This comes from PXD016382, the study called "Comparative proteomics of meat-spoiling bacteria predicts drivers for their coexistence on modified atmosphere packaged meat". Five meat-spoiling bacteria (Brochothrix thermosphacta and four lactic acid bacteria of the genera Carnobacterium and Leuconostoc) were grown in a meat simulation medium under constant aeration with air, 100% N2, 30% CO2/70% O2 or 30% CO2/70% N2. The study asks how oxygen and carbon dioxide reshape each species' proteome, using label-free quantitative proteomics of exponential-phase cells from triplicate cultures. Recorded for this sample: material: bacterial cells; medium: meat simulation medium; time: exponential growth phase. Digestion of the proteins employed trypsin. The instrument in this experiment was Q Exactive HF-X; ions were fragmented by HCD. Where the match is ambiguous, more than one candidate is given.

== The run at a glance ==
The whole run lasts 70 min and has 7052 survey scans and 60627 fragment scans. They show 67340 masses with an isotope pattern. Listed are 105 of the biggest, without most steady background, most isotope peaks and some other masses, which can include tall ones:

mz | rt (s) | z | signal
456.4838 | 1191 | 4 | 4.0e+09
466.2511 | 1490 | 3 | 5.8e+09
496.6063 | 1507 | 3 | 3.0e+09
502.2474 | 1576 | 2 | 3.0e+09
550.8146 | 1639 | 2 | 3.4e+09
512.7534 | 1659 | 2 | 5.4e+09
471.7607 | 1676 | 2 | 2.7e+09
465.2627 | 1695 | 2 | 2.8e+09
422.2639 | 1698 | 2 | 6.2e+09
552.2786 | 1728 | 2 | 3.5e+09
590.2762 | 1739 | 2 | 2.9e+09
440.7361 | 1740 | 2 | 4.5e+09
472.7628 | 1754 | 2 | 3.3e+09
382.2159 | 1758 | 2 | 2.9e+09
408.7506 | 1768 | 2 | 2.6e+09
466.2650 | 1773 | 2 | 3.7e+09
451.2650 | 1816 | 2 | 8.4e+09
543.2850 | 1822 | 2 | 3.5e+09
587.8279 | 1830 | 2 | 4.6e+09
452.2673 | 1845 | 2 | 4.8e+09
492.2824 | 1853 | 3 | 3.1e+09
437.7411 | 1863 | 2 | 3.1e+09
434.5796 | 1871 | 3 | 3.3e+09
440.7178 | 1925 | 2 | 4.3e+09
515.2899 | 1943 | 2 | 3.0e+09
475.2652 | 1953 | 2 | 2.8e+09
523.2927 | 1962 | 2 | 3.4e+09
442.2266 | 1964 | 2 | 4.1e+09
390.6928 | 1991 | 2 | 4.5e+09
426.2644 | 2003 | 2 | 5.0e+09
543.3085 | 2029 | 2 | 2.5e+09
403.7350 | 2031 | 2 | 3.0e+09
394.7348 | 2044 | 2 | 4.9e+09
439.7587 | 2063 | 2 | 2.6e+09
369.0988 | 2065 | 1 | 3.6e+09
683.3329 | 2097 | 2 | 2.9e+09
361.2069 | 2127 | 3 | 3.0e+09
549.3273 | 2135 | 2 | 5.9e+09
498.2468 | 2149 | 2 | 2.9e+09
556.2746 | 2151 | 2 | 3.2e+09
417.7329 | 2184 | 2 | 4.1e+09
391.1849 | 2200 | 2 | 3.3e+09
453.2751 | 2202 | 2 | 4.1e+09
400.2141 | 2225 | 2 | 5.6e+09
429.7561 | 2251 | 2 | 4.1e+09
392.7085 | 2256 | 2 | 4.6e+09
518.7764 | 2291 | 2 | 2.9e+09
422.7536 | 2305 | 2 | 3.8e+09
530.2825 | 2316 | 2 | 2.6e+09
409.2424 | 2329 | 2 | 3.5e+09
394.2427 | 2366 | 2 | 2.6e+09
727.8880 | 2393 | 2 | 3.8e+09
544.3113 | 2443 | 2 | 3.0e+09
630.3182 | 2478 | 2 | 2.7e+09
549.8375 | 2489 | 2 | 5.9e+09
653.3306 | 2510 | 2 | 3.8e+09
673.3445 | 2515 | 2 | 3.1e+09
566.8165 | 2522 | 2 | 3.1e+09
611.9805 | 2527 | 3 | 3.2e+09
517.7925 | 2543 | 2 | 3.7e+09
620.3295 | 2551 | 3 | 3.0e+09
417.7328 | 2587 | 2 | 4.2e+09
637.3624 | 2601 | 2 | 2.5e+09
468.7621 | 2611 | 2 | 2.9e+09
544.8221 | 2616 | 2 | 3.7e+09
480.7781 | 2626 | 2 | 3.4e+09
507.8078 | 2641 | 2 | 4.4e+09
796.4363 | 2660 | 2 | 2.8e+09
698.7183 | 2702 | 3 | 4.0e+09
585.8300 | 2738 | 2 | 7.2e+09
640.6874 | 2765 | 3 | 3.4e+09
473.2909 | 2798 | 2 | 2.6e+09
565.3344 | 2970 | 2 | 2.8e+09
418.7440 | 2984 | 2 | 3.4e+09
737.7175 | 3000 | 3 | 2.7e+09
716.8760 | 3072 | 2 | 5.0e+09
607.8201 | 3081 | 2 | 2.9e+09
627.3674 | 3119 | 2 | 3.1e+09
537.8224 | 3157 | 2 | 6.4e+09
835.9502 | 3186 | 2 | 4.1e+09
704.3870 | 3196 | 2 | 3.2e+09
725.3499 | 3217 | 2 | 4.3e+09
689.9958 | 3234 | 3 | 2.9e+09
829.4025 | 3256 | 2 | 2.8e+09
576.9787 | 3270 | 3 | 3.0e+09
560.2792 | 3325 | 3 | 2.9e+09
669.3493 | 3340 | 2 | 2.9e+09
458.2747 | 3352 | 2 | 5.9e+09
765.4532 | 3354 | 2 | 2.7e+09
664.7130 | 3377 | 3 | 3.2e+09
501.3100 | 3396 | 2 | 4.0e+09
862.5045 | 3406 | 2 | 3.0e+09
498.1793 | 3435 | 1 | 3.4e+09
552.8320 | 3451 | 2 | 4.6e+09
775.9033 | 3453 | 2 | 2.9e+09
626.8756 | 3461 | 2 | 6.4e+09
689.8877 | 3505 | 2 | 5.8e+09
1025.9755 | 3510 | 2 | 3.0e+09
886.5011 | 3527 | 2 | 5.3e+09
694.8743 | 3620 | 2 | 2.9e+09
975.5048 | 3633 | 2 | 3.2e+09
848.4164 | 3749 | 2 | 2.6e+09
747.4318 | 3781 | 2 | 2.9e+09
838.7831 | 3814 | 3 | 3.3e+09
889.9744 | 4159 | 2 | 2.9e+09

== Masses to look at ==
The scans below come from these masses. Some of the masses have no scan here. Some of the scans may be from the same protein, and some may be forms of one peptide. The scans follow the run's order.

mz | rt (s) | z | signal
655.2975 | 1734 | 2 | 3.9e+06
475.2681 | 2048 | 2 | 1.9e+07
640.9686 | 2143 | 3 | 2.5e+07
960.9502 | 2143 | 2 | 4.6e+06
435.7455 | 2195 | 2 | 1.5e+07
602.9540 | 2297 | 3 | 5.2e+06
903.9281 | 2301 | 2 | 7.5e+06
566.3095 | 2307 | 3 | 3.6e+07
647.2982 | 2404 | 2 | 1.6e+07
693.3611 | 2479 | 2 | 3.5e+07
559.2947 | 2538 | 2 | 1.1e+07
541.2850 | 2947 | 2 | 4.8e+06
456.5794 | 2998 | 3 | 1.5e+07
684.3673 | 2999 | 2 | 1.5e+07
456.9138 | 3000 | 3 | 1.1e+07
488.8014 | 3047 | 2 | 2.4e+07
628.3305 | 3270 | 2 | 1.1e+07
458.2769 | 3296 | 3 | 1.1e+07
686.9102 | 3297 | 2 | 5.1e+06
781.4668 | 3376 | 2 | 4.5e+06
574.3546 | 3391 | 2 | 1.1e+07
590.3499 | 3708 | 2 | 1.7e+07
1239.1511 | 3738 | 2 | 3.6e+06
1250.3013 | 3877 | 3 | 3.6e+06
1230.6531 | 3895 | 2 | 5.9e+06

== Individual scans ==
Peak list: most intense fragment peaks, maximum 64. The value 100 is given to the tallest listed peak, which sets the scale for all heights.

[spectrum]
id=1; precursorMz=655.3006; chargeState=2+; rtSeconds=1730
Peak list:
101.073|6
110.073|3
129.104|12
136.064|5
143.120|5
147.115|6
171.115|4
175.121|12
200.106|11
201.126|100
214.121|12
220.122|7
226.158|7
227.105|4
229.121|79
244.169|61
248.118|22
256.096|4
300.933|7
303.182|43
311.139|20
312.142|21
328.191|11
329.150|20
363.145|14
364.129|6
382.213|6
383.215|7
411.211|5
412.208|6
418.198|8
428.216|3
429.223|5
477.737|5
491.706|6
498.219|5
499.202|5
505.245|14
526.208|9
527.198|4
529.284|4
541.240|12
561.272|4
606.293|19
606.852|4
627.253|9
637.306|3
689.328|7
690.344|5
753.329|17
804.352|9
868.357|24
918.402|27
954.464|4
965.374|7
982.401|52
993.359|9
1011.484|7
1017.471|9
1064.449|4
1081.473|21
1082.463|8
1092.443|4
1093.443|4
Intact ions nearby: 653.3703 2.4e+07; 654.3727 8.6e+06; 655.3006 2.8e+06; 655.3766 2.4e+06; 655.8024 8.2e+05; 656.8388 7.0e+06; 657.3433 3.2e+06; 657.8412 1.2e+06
What it could be:
- DIVNDM[Oxidation]TSDQR [0.90]
Source protein: Replicative DNA helicase (dnaB, A0A9Q3SW15)
Peak labels: 201.126 a2, 229.121 b2, 982.401 y8, 303.182 y2, 918.402 y8-CH4SO, 868.357 y7, 1081.473 y9, 329.150 internal-VND, 606.293 y5, 753.329 y6, 505.245 y4, 541.240 y9^2+, 175.121 y1, 214.121 internal-VN, 328.191 b3, 1017.471 y9-CH4SO, 965.374 y8-NH3, 689.328 y6-CH4SO, 491.706 y8^2+, 101.073 imm(Q), 1064.449 y9-NH3

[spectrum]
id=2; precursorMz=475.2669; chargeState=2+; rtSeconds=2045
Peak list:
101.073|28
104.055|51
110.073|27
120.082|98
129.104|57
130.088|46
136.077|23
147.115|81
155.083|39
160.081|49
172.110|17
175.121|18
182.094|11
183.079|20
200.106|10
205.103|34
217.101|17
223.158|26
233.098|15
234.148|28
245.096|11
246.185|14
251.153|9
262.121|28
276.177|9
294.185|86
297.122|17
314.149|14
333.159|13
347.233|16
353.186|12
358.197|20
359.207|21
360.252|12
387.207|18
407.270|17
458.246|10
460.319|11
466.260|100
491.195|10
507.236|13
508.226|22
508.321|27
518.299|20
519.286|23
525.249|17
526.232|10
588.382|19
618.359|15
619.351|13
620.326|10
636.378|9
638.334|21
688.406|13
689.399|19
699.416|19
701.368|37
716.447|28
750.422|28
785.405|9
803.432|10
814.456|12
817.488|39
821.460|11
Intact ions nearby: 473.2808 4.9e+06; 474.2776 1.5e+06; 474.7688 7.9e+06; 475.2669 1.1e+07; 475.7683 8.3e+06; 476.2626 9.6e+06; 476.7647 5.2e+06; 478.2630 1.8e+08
What it could be:
- QANQTIFK [0.99]
Source protein: Replicative DNA helicase (dnaB, A0A9Q3SW15)
Peak labels: 466.260 prec-H2O^2+, 120.082 imm(F), 294.185 y2, 147.115 y1, 129.104 y1-H2O, 130.088 y1-NH3, 750.422 y6, 101.073 a1, 508.321 y4, 638.334 b6-H2O, 183.079 b2-NH3, 525.249 b5-H2O, 172.110 a2, 297.122 b3-NH3, 407.270 y3, 618.359 y5-H2O, 314.149 b3, 619.351 y5-NH3, 182.094 b2-H2O, 821.460 y7, 526.232 b5-NH3, 200.106 b2, 785.405 b7-H2O, 636.378 y5
Likely interfering peptide: MTQQLLSK/2 at m/z 474.77, with 233.098 b2, 234.148 y2, 347.233 y3, 460.319 y4, 588.382 y5, 817.488 y7

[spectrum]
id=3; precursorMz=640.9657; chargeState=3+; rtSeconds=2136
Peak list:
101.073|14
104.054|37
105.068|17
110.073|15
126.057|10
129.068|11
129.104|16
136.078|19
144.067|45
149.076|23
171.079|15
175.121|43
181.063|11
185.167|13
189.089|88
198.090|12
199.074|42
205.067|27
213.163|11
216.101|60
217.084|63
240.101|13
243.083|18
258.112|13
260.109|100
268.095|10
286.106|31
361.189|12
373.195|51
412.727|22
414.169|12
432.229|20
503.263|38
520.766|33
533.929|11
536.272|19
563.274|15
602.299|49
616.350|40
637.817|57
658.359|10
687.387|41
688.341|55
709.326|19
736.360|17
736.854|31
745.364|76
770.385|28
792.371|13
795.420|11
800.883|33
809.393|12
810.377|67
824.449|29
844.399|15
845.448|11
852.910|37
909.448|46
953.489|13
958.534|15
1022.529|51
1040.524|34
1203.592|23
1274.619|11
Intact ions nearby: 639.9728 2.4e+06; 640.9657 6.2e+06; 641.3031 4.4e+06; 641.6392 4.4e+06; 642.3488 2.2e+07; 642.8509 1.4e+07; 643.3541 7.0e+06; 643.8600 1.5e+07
What it could be:
- DTSQNTAYSEHALAAADR [0.90]
Source protein: Oxidoreductase (KII88_00475, A0AB35FXA2)
Peak labels: 189.089 a2, 745.364 y14^2+, 217.084 b2, 216.101 internal-SQ, 637.817 y12^2+, 688.341 y13^2+, 602.299 y11^2+, 175.121 y1, 199.074 b2-H2O, 687.387 y7, 616.350 y6, 503.263 y5, 852.910 y16^2+, 1040.524 y10, 520.766 y10^2+, 800.883 y15-NH3^2+, 286.106 b3-H2O, 736.854 y14-NH3^2+, 824.449 y8, 1203.592 y11, 412.727 y8^2+, 432.229 y4, 136.078 imm(Y), 736.360 y14-H2O^2+, 110.073 imm(H), 844.399 y16-NH3^2+, 101.073 imm(Q), 258.112 internal-AAD, 953.489 y9, 809.393 y15^2+, 414.169 b4-H2O, 361.189 y3, 198.090 internal-SQ-H2O, 1274.619 y12

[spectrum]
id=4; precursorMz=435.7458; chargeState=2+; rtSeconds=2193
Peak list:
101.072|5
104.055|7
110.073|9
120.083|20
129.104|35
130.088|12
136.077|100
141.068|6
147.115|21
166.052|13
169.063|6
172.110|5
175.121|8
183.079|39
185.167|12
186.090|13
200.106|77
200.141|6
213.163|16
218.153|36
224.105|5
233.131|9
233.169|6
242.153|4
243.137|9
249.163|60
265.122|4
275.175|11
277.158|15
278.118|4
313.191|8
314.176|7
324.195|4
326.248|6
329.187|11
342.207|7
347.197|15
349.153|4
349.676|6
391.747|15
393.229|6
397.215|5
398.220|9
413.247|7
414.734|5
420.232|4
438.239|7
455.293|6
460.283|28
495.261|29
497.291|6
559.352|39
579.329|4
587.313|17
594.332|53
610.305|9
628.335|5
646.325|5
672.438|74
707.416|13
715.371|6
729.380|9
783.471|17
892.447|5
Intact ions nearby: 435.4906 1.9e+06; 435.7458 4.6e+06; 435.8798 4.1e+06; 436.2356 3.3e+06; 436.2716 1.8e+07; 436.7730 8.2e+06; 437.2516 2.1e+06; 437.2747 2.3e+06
What it could be:
- YLVGYGAK [0.99]
Source protein: Oxidoreductase (KII88_00475, A0AB35FXA2)
Peak labels: 136.077 imm(Y), 249.163 a2, 594.332 y6, 218.153 y2, 129.104 y1-H2O, 495.261 y5, 147.115 y1, 277.158 b2, 707.416 y7, 130.088 y1-NH3, 275.175 y3, 438.239 y4, 200.141 y2-H2O, 420.232 y4-H2O, 349.153 internal-GYGA, 278.118 internal-GYG

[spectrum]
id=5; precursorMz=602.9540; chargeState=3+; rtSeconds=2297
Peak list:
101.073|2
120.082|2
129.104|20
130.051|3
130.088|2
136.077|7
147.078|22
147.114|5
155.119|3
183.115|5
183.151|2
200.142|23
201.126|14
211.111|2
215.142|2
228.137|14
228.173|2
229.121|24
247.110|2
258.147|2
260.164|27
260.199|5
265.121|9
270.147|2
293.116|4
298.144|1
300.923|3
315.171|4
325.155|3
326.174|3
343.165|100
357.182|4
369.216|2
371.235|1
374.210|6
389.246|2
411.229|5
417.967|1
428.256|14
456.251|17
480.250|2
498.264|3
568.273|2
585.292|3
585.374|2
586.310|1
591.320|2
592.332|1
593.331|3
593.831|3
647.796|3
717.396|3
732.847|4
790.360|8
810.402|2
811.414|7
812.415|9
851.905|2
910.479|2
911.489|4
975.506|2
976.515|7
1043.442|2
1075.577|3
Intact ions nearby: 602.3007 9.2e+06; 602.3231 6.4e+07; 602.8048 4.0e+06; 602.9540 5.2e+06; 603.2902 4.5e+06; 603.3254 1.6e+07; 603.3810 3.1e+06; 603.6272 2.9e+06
What it could be:
- NLDGLAENRGDDDFQK [0.90]
Source protein: Replicative DNA helicase (dnaB, A0A9Q3SW15)
Peak labels: 343.165 b3, 200.142 a2, 129.104 y1-H2O, 228.137 b2, 790.360 y14^2+, 147.114 y1, 732.847 y13^2+, 357.182 internal-DGLA, 315.171 a3, 325.155 b3-H2O, 647.796 y11^2+, 130.088 y1-NH3, 120.082 imm(F), 101.073 imm(Q), 258.147 y2-NH3, 211.111 b2-NH3

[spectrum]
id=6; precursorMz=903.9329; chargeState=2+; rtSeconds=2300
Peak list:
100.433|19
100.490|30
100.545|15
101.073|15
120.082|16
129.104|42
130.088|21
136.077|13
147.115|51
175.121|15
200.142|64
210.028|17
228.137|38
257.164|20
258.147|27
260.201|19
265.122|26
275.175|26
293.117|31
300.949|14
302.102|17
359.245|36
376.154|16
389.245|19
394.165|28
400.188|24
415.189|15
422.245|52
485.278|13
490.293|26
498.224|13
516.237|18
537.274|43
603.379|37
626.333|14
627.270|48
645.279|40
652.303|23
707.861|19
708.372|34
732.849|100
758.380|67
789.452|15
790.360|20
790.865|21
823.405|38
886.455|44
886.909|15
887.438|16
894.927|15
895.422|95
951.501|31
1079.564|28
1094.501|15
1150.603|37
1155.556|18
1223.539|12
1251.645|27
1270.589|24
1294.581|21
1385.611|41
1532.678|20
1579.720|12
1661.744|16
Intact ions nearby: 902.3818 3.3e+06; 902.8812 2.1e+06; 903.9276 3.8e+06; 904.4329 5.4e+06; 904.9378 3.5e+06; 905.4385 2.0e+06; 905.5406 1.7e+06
The same neutral mass as scan 5, in a different charge state and at about the same time. Recurring here: scan 5's b2, y1, y13^2+ and y14^2+.
What it could be:
- NLDGLAENRGDDDFQK [0.90]
Source protein: Replicative DNA helicase (dnaB, A0A9Q3SW15)
Peak labels: 732.849 y13^2+, 895.422 prec-NH3^2+, 200.142 a2, 422.245 y3, 147.115 y1, 537.274 y4, 129.104 y1-H2O, 1385.611 b13, 228.137 b2, 258.147 y2-NH3, 275.175 y2, 400.188 b4, 1270.589 b12, 652.303 y5, 790.865 y14^2+ isotope, 130.088 y1-NH3, 1294.581 y11, 1532.678 b14, 257.164 y2-H2O, 790.360 y14^2+, 1155.556 b11, 120.082 imm(F), 101.073 imm(Q), 894.927 prec-H2O^2+, 1094.501 y9, 1223.539 y10, 1579.720 y14

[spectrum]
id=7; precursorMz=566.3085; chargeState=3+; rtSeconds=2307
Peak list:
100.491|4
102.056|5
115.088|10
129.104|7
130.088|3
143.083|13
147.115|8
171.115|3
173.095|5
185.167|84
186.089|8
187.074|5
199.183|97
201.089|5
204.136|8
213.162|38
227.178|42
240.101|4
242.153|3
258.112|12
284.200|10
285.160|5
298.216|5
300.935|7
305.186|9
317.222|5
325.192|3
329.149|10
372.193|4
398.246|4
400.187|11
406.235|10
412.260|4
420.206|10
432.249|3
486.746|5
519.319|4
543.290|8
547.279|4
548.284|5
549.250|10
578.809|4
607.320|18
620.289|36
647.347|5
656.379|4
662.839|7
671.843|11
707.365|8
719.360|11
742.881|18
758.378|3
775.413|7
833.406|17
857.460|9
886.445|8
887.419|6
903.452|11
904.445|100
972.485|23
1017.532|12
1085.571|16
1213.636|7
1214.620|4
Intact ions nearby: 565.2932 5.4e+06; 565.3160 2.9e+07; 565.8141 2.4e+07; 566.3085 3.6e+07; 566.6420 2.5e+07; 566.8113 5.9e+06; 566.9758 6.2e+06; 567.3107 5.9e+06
What it could be:
- LVAAEGAIDSNHLTTGK [0.99]
Source protein: Replicative DNA helicase (dnaB, A0A9Q3SW15)
Peak labels: 185.167 a2, 213.162 b2, 972.485 y9, 607.320 y12^2+, 742.881 y15^2+, 1085.571 y10, 258.112 internal-AEG, 671.843 y13^2+, 329.149 internal-AAEG, 284.200 b3, 406.235 y4, 857.460 y8, 305.186 y3, 204.136 y2, 543.290 y10^2+, 707.365 y14^2+, 147.115 y1, 1213.636 y12, 662.839 y13-H2O^2+, 129.104 y1-H2O, 102.056 imm(E), 486.746 y9^2+, 240.101 internal-AEG-H2O, 519.319 y5, 578.809 y11^2+, 656.379 y6, 242.153 internal-VAA, 130.088 y1-NH3
Likely interfering peptide: IIEQVDDGIK/2 at m/z 565.32, with 227.178 b2, 317.222 y3, 432.249 y4, 547.279 y5, 903.452 y8

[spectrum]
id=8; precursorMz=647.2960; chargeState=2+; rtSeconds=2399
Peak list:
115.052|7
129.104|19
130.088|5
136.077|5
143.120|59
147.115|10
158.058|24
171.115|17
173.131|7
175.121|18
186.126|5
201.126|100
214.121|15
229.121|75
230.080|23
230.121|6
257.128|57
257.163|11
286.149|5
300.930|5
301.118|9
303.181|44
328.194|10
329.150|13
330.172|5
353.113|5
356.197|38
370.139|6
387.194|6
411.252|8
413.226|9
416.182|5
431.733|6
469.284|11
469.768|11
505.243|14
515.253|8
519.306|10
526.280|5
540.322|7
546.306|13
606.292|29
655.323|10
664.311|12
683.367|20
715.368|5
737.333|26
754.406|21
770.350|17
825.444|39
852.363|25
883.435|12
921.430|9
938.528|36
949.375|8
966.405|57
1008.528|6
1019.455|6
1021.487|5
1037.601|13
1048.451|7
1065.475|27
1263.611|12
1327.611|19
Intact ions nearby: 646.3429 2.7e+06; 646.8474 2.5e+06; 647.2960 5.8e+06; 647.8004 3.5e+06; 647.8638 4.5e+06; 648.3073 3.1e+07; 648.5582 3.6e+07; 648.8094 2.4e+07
Against scan 1, this peptide measures about 16.01 Da lighter. Recurring here: that scan's b2, b3, y1, y2, y4 and y5. Shifted by that mass: that scan's y6 to 737.333, y7 to 852.363, y8 to 966.405, y9 to 1065.475.
What it could be:
- DIVNDMTSDQR [0.99]
Source protein: Replicative DNA helicase (dnaB, A0A9Q3SW15)
Peak labels: 201.126 a2, 229.121 b2, 966.405 y8, 303.181 y2, 606.292 y5, 1065.475 y9, 737.333 y6, 852.363 y7, 175.121 y1, 505.243 y4, 329.150 internal-VND, 328.194 b3, 949.375 y8-NH3, 1048.451 y9-NH3

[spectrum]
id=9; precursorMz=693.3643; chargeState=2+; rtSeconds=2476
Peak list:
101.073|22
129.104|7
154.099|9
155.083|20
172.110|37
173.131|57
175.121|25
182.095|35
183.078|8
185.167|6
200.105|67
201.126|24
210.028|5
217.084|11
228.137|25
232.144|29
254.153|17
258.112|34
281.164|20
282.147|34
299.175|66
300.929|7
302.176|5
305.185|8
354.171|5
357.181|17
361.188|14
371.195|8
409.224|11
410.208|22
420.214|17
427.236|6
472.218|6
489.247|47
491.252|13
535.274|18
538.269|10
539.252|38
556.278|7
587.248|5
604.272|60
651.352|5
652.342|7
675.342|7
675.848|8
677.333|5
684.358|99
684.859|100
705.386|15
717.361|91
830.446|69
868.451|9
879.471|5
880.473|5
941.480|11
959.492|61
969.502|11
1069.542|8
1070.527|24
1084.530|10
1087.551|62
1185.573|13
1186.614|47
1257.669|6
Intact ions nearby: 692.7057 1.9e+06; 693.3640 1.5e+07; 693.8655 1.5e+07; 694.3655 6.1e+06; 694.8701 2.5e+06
What it could be:
- QAVQEIIDQEGR [0.99]
Source protein: Oxidoreductase (KII88_00475, A0AB35FXA2)
Peak labels: 684.859 prec-H2O^2+ isotope, 684.358 prec-H2O^2+, 717.361 y6, 830.446 y7, 200.105 b2, 299.175 b3, 1087.551 y9, 959.492 y8, 604.272 y5, 489.247 y4, 1186.614 y10, 539.252 b5-NH3, 172.110 a2, 182.095 b2-H2O, 282.147 b3-NH3, 258.112 internal-QE, 232.144 y2, 228.137 internal-VQ, 175.121 y1, 1070.527 y9-NH3, 410.208 b4-NH3, 101.073 a1, 281.164 b3-H2O, 535.274 y9-H2O^2+, 357.181 internal-VQE, 361.188 y3, 409.224 b4-H2O, 941.480 y8-H2O, 538.269 b5-H2O, 183.078 b2-NH3, 371.195 internal-QEI, 1069.542 y9-H2O, 556.278 b5, 652.342 b6-NH3, 427.236 b4, 472.218 y4-NH3, 1257.669 y11, 880.473 b8-H2O isotope, 587.248 y5-NH3, 879.471 b8-H2O, 651.352 b6-H2O

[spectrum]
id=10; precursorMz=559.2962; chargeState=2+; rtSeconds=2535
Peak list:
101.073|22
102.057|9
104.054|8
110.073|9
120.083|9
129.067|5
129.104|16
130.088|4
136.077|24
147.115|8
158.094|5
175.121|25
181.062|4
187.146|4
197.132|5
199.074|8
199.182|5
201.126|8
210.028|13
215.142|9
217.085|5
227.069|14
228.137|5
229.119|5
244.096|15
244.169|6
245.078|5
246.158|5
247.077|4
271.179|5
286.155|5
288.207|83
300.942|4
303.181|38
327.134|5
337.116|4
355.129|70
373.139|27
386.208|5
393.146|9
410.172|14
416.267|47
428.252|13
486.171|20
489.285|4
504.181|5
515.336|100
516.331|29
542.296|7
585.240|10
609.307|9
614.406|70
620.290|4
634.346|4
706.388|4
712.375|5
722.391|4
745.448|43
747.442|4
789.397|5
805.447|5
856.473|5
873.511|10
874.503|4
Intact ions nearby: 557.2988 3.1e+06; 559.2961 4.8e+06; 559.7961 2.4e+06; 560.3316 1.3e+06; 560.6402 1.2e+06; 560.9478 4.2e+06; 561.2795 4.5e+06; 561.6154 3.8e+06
What it could be:
- EDQMVVLGAR [0.99]
Source protein: Replicative DNA helicase (dnaB, A0A9Q3SW15)
Peak labels: 515.336 y5, 614.406 y6, 355.129 b3-H2O, 416.267 y4, 745.448 y7, 303.181 y3, 373.139 b3, 175.121 y1, 101.073 imm(Q), 486.171 b4-H2O, 244.096 internal-DQ, 227.069 b2-H2O, 585.240 b5-H2O, 873.511 y8, 102.057 a1, 104.054 imm(M), 504.181 b4, 129.067 internal-GA, 158.094 y1-NH3, 246.158 y2, 245.078 b2, 286.155 y3-NH3, 217.085 a2

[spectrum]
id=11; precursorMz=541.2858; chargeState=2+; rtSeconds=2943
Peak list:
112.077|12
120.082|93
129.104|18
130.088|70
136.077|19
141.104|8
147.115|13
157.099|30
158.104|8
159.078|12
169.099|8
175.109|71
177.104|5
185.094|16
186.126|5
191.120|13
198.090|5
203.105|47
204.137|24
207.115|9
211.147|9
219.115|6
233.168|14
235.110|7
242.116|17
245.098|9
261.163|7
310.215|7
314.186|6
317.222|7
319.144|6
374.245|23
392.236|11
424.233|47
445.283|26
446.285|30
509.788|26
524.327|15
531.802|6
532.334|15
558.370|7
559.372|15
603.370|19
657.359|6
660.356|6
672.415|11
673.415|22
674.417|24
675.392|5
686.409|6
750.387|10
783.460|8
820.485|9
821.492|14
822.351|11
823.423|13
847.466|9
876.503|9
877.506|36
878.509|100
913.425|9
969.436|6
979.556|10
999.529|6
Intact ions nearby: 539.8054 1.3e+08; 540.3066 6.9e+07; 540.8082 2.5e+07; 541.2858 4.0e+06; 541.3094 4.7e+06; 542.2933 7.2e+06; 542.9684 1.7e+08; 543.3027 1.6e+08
What it could be:
- FSPM[Oxidation]APLFR [0.65]
- other [0.35]
Source protein: Replicative DNA helicase (dnaB, A0A9Q3SW15), if the peptide is right
Peak labels: 120.082 imm(F), 424.233 y7^2+, 603.370 y5, 532.334 y4, 392.236 y7-CH4SO^2+, 750.387 y6, 207.115 a2, 847.466 y7, 783.460 y7-CH4SO, 235.110 b2, 686.409 y6-CH4SO

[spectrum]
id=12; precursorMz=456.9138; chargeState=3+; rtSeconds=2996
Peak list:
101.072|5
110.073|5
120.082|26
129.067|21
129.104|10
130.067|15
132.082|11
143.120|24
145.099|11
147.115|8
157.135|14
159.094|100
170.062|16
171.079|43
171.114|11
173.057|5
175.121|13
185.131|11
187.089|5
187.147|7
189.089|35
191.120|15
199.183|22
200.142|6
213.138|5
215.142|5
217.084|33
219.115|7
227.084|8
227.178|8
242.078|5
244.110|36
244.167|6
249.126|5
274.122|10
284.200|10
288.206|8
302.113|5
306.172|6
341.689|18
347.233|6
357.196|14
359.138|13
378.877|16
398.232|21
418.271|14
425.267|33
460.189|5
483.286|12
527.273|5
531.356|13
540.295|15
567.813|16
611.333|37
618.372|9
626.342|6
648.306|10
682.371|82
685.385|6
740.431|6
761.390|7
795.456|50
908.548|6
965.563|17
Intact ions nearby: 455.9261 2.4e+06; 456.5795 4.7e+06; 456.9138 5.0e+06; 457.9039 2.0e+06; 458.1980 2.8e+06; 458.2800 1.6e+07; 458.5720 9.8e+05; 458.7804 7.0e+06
What it could be:
- TDWGIIAADHLR picked at isotope +1 [0.99]
Source protein: Oxidoreductase (KII88_00475, A0AB35FXA2)
Peak labels: 159.094 imm(W), 682.371 y6, 795.456 y7, 611.333 y5, 244.110 internal-WG, 189.089 a2, 217.084 b2, 425.267 y3, 143.120 internal-GI-CO, 199.183 internal-II-CO, 398.232 y7^2+, 341.689 y6^2+, 965.563 y9, 567.813 y10-NH3^2+, 540.295 y4, 357.196 internal-WGI, 157.135 internal-IA-CO, 175.121 y1, 359.138 internal-DWG, 483.286 y9^2+, 185.131 internal-IA, 171.114 internal-GI, 284.200 internal-GII, 227.178 internal-II, 288.206 y2, 306.172 y5^2+, 908.548 y8, 110.073 imm(H), 460.189 b4, 213.138 y3^2+

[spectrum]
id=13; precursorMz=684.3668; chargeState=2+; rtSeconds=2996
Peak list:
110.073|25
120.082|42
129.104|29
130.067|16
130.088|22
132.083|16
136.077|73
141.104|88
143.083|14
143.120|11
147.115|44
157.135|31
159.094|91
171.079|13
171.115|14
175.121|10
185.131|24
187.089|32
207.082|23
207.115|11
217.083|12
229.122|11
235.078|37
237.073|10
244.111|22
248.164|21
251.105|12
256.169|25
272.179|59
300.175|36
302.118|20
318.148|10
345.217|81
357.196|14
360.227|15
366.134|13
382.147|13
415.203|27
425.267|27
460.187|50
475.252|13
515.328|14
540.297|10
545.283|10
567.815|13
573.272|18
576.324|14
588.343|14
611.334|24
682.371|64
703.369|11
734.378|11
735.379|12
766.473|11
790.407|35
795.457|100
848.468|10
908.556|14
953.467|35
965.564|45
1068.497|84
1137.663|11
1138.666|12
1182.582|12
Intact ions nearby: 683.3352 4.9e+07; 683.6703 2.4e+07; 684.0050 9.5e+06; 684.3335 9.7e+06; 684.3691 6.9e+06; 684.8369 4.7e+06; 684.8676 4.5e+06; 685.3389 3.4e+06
What it could be:
- TDWGIIAADHLR [0.99]
Source protein: Oxidoreductase (KII88_00475, A0AB35FXA2)
Peak labels: 795.457 y7, 159.094 imm(W), 682.371 y6, 460.187 b4, 965.564 y9, 425.267 y3, 110.073 imm(H), 256.169 internal-IAA, 611.334 y5, 573.272 b5, 576.324 y10^2+, 357.196 internal-WGI, 567.815 y10-NH3^2+, 217.083 b2, 540.297 y4, 175.121 y1
Likely interfering peptide: LWDYSDIDNVK/2 at m/z 684.34, with 147.115 y1, 300.175 b2, 360.227 y3, 415.203 b3, 588.343 y5, 703.369 y6, 790.407 y7, 953.467 y8, 1068.497 y9

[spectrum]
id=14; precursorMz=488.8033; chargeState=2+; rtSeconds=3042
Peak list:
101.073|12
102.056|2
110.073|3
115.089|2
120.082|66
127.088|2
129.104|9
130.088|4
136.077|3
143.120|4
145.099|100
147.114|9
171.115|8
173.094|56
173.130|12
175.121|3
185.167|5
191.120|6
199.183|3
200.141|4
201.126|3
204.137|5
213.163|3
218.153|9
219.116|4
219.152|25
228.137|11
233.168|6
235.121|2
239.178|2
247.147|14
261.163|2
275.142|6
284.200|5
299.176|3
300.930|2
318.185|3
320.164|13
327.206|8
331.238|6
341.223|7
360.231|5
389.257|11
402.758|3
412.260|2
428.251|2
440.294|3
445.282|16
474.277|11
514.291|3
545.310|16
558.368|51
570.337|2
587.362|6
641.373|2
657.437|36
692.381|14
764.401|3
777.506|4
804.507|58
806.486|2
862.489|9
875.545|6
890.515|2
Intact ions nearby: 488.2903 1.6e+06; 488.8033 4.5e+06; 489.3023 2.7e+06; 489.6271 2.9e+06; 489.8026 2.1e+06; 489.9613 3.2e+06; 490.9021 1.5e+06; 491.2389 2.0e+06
What it could be:
- TAFVLNIAK [0.99]
Source protein: Replicative DNA helicase (dnaB, A0A9Q3SW15)
Peak labels: 145.099 a2, 120.082 imm(F), 804.507 y7, 173.094 b2, 558.368 y5, 657.437 y6, 219.152 internal-FV-CO, 445.282 y4, 247.147 internal-FV, 320.164 b3, 474.277 internal-FVLN, 228.137 internal-LN, 129.104 y1-H2O, 218.153 y2, 147.114 y1, 327.206 internal-VLN, 341.223 internal-LNI, 331.238 y3, 191.120 internal-AF-CO, 875.545 y8, 360.231 internal-FVL, 185.167 internal-VL-CO, 130.088 y1-NH3, 200.141 y2-H2O, 219.116 internal-AF, 402.758 y7^2+, 201.126 y2-NH3, 318.185 internal-AFV, 440.294 internal-VLNI, 213.163 internal-VL, 299.176 internal-NIA, 428.251 y4-NH3, 412.260 internal-LNIA

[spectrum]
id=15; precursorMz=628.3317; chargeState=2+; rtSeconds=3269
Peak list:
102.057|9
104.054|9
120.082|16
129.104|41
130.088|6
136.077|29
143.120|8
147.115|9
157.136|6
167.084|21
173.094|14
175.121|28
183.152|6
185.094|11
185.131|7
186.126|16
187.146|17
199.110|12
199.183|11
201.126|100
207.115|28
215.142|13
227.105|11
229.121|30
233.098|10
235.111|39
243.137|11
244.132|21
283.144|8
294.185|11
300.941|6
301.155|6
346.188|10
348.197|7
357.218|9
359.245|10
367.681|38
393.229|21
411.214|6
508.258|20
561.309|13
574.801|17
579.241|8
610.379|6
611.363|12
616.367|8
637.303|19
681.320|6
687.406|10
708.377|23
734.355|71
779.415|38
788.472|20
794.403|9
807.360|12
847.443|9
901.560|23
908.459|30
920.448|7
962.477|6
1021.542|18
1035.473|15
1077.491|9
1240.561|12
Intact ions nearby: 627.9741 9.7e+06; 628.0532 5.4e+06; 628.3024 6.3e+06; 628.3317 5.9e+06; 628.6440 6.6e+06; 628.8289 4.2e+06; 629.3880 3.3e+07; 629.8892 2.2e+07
What it could be:
- YALEAFSDALR [0.90]
Source protein: Oxidoreductase (KII88_00475, A0AB35FXA2)
Peak labels: 235.111 b2, 779.415 y7, 908.459 y8, 136.077 imm(Y), 207.115 a2, 175.121 y1, 708.377 y6, 1021.542 y9, 120.082 imm(F), 561.309 y5, 359.245 y3, 102.057 imm(E), 348.197 b3
Likely interfering peptide: DILDGKYDDLPEDAFR/3 at m/z 627.97, with 229.121 b2, 393.229 y3, 508.258 y4, 637.303 y5, 734.355 y6, 847.443 y7, 920.448 b8, 962.477 y8, 1035.473 b9, 1240.561 y10

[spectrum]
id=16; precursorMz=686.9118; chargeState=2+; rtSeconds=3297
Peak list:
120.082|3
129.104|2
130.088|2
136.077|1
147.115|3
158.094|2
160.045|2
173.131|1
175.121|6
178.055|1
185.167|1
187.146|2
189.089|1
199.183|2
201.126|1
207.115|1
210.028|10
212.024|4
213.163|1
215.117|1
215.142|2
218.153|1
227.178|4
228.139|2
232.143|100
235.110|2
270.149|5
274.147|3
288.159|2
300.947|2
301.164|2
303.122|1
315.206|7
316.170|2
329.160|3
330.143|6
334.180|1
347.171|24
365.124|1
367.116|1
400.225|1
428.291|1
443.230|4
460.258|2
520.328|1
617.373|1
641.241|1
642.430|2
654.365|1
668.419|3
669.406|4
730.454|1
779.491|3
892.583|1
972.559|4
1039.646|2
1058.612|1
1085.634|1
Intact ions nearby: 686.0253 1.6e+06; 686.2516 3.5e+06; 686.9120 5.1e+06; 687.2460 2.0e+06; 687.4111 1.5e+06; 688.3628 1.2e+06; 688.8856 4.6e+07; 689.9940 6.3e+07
What it could be:
- FSVFLHTILPAK [0.90]
Source protein: Oxidoreductase (KII88_00475, A0AB35FXA2)
Peak labels: 315.206 y3, 147.115 y1, 120.082 imm(F), 779.491 y7, 129.104 y1-H2O, 316.170 b3-H2O, 642.430 y6, 235.110 b2, 1039.646 y9, 130.088 y1-NH3, 1058.612 b9, 334.180 b3, 218.153 y2, 892.583 y8, 520.328 y9^2+, 201.126 y2-NH3, 207.115 a2, 428.291 y4
Likely interfering peptide: STVIGNALANITAK/2 at m/z 686.90, with 189.089 b2, 288.159 b3, 617.373 y6, 730.454 y7, 972.559 y10

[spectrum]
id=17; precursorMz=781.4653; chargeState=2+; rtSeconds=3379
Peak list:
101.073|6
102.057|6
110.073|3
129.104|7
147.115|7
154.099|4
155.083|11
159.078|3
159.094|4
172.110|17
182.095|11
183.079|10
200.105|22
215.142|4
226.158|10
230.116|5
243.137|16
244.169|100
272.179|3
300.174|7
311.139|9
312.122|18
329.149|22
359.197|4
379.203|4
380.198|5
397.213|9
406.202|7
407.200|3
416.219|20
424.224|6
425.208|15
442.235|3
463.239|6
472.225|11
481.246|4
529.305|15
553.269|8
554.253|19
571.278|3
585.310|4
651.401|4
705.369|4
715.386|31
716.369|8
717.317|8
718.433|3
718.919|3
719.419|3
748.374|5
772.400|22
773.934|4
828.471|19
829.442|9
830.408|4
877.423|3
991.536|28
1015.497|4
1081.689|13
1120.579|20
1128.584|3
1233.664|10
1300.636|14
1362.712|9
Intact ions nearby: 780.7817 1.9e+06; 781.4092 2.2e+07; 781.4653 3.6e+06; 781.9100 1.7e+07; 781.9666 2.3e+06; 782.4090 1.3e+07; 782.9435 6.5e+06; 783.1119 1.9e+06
What it could be:
- ELHTPILALAQLSR [0.60]
- other [0.40]
Source protein: Replicative DNA helicase (dnaB, A0A9Q3SW15), if the peptide is right
Peak labels: 243.137 b2, 1081.689 y10, 463.239 b4-H2O, 102.057 a1, 380.198 b3, 481.246 b4, 215.142 a2, 110.073 imm(H)

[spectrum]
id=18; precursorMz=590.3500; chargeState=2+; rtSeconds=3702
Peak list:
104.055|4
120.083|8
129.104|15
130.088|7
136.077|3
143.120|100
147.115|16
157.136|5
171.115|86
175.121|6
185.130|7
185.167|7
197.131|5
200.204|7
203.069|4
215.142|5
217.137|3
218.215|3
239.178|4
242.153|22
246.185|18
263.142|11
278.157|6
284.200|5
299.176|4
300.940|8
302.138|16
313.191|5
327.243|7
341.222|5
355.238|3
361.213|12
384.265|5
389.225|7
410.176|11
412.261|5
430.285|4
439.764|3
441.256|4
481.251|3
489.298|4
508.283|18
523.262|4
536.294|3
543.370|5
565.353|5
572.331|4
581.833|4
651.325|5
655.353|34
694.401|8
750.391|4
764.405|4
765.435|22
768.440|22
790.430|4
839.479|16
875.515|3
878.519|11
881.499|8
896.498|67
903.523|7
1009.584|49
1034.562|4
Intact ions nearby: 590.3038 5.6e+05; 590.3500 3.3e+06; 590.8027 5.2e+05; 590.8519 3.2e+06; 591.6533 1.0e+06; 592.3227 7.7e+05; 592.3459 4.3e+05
What it could be:
- AVLGAIFFDVK [0.99]
Source protein: Replicative DNA helicase (dnaB, A0A9Q3SW15)
Peak labels: 143.120 a2, 171.115 b2, 896.498 y8, 1009.584 y9, 655.353 y5, 242.153 internal-LGA, 768.440 y6, 246.185 y2, 508.283 y4, 839.479 y7, 147.115 y1, 129.104 y1-H2O, 361.213 y3, 410.176 internal-FFD, 120.083 imm(F), 130.088 y1-NH3, 389.225 internal-GAIF, 185.130 internal-AI, 284.200 b3, 157.136 internal-AI-CO, 412.261 b5, 341.222 b4, 384.265 a5, 523.262 internal-IFFD, 581.833 prec-NH3^2+, 355.238 internal-LGAI

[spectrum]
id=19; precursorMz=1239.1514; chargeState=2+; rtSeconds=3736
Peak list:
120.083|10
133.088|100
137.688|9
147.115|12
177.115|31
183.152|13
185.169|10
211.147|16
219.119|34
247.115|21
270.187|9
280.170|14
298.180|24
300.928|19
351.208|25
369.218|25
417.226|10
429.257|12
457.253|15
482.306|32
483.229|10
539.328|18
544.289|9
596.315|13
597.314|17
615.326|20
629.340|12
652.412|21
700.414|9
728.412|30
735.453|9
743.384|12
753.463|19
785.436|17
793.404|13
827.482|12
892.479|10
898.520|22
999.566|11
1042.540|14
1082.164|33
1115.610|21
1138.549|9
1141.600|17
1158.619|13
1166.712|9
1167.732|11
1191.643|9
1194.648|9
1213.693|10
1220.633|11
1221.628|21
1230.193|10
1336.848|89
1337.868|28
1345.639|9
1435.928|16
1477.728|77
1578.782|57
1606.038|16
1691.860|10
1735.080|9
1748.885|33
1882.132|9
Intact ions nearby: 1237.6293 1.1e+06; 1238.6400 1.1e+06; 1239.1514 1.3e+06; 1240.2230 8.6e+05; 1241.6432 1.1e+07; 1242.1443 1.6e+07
What it could be:
- M[Oxidation]VPLSALGITPIEMDVTDETSIK picked at isotope +1 [0.99]
Source protein: Oxidoreductase (KII88_00475, A0AB35FXA2)
Peak labels: 1477.728 y13, 1578.782 y14, 219.119 a2, 1748.885 y16, 482.306 internal-PLSAL, 728.412 b7, 369.218 internal-PLSA, 298.180 internal-PLS, 898.520 b9, 247.115 b2, 615.326 b6, 539.328 internal-PLSALG, 597.314 b6-H2O, 785.436 b8, 457.253 b4, 280.170 b3-CH4SO, 793.404 y7, 429.257 a4, 147.115 y1, 999.566 b10, 892.479 y8, 1691.860 y15, 1138.549 y10, 700.414 a7, 544.289 b5

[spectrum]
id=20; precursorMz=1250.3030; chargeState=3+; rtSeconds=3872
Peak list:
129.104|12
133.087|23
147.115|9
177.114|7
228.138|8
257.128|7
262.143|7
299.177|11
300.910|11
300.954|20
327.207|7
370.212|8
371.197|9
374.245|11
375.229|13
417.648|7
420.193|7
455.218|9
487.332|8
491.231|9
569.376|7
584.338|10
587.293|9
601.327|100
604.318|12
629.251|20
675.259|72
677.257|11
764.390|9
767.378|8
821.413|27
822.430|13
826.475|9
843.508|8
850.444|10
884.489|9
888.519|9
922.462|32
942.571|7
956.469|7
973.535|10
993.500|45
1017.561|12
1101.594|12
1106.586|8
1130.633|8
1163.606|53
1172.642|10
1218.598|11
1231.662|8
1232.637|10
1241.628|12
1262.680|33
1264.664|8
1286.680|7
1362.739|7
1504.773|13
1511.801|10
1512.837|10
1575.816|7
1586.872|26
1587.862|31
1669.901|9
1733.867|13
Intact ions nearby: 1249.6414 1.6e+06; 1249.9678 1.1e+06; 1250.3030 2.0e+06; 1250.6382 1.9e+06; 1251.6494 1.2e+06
What it could be:
- IKDVLQEFQANLDNAVENDNDVVGLATGYPELDK picked at isotope +2 [0.85]
- IKDVLQEFQANLDNAVEN[Deamidated]DNDVVGLATGYPELDK picked at isotope +1 [0.05]
- IKDVLQEFQANLDNAVENDN[Deamidated]DVVGLATGYPELDK picked at isotope +1 [0.05]
Source protein: Replicative DNA helicase (dnaB, A0A9Q3SW15)
Peak labels for the leading candidate: 601.327 y5, 1163.606 y11, 993.500 y9, 1262.680 y12, 922.462 y8, 821.413 y7, 375.229 y3, 1101.594 b9, 129.104 y1-H2O, 299.177 internal-ANL, 973.535 b8, 1172.642 b10, 850.444 b15^2+, 764.390 y6, 147.115 y1, 826.475 b7, 455.218 internal-PELD, 371.197 internal-LQE, 1106.586 y10, 228.138 internal-NL, 1286.680 b11, 262.143 y2, 569.376 b5

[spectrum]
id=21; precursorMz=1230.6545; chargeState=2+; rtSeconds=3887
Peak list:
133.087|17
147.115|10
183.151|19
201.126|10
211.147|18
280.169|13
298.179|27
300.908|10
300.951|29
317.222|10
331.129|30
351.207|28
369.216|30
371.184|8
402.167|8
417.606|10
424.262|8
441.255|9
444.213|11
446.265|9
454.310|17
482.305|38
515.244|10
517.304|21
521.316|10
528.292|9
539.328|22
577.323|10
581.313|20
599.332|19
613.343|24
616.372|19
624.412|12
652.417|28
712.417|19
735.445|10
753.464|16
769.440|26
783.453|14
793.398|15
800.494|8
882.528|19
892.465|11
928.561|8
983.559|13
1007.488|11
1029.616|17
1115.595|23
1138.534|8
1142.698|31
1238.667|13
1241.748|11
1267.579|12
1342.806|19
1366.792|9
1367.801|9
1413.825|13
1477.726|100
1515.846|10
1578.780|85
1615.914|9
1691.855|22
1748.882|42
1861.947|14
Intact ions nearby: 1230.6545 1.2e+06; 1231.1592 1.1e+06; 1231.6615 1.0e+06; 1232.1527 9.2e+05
What it could be:
- MVPLSALGITPIEMDVTDETSIK [0.99]
Source protein: Oxidoreductase (KII88_00475, A0AB35FXA2)
Peak labels: 1477.726 y13, 1578.780 y14, 1748.882 y16, 482.305 internal-PLSAL, 369.216 internal-PLSA, 298.179 internal-PLS, 769.440 b8, 1115.595 y21^2+, 539.328 internal-PLSALG, 1691.855 y15, 581.313 b6-H2O, 712.417 b7, 183.151 internal-PL-CO, 599.332 b6, 882.528 b9, 211.147 internal-PL, 793.398 y7, 1861.947 y17, 983.559 b10, 280.169 internal-PLS-H2O, 1267.579 y11, 1007.488 y9, 892.465 y8, 147.115 y1, 577.323 y5, 201.126 internal-LS, 528.292 b5, 441.255 b4, 1138.534 y10

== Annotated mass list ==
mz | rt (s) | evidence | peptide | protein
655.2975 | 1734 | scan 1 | DIVNDM[Oxidation]TSDQR | dnaB
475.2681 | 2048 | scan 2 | QANQTIFK | dnaB
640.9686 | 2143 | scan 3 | DTSQNTAYSEHALAAADR | Oxidoreductase (A0AB35FXA2)
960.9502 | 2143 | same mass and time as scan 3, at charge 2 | DTSQNTAYSEHALAAADR | Oxidoreductase (A0AB35FXA2)
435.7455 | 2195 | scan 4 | YLVGYGAK | Oxidoreductase (A0AB35FXA2)
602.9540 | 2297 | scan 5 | NLDGLAENRGDDDFQK | dnaB
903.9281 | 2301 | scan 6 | NLDGLAENRGDDDFQK | dnaB
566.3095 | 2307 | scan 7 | LVAAEGAIDSNHLTTGK | dnaB
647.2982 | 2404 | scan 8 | DIVNDMTSDQR | dnaB
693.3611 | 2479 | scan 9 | QAVQEIIDQEGR | Oxidoreductase (A0AB35FXA2)
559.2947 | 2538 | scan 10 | EDQMVVLGAR | dnaB
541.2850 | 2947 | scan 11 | FSPM[Oxidation]APLFR (uncertain) | dnaB, if the peptide is right
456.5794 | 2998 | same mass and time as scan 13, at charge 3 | TDWGIIAADHLR | Oxidoreductase (A0AB35FXA2)
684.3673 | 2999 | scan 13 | TDWGIIAADHLR | Oxidoreductase (A0AB35FXA2)
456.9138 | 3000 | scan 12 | TDWGIIAADHLR picked at isotope +1 | Oxidoreductase (A0AB35FXA2)
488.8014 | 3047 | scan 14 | TAFVLNIAK | dnaB
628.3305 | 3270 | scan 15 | YALEAFSDALR | Oxidoreductase (A0AB35FXA2)
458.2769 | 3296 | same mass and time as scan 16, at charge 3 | FSVFLHTILPAK | Oxidoreductase (A0AB35FXA2)
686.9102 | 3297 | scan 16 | FSVFLHTILPAK | Oxidoreductase (A0AB35FXA2)
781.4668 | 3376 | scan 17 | ELHTPILALAQLSR (uncertain) | dnaB, if the peptide is right
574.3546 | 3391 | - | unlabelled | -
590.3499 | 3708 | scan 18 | AVLGAIFFDVK | dnaB
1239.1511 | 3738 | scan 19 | M[Oxidation]VPLSALGITPIEMDVTDETSIK picked at isotope +1 | Oxidoreductase (A0AB35FXA2)
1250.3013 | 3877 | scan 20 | IKDVLQEFQANLDNAVENDNDVVGLATGYPELDK picked at isotope +2 | dnaB
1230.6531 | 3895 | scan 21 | MVPLSALGITPIEMDVTDETSIK | Oxidoreductase (A0AB35FXA2)

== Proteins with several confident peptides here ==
- Scans 1, 2, 5, 6, 7, 8, 10, 14, 18 and 20: 8 peptides of Replicative DNA helicase (dnaB, A0A9Q3SW15). These scans cover residues 21-31, 51-58, 151-200, 207-216, 222-230, 256-272 and 316-326 of its 488 residues. Scans 11 and 17 may belong here too.
- Scans 3, 4, 9, 12, 13, 15, 16, 19 and 21: 7 peptides of Oxidoreductase (KII88_00475, A0AB35FXA2). These scans cover residues 41-75, 152-162, 182-211 and 244-263 of its 273 residues.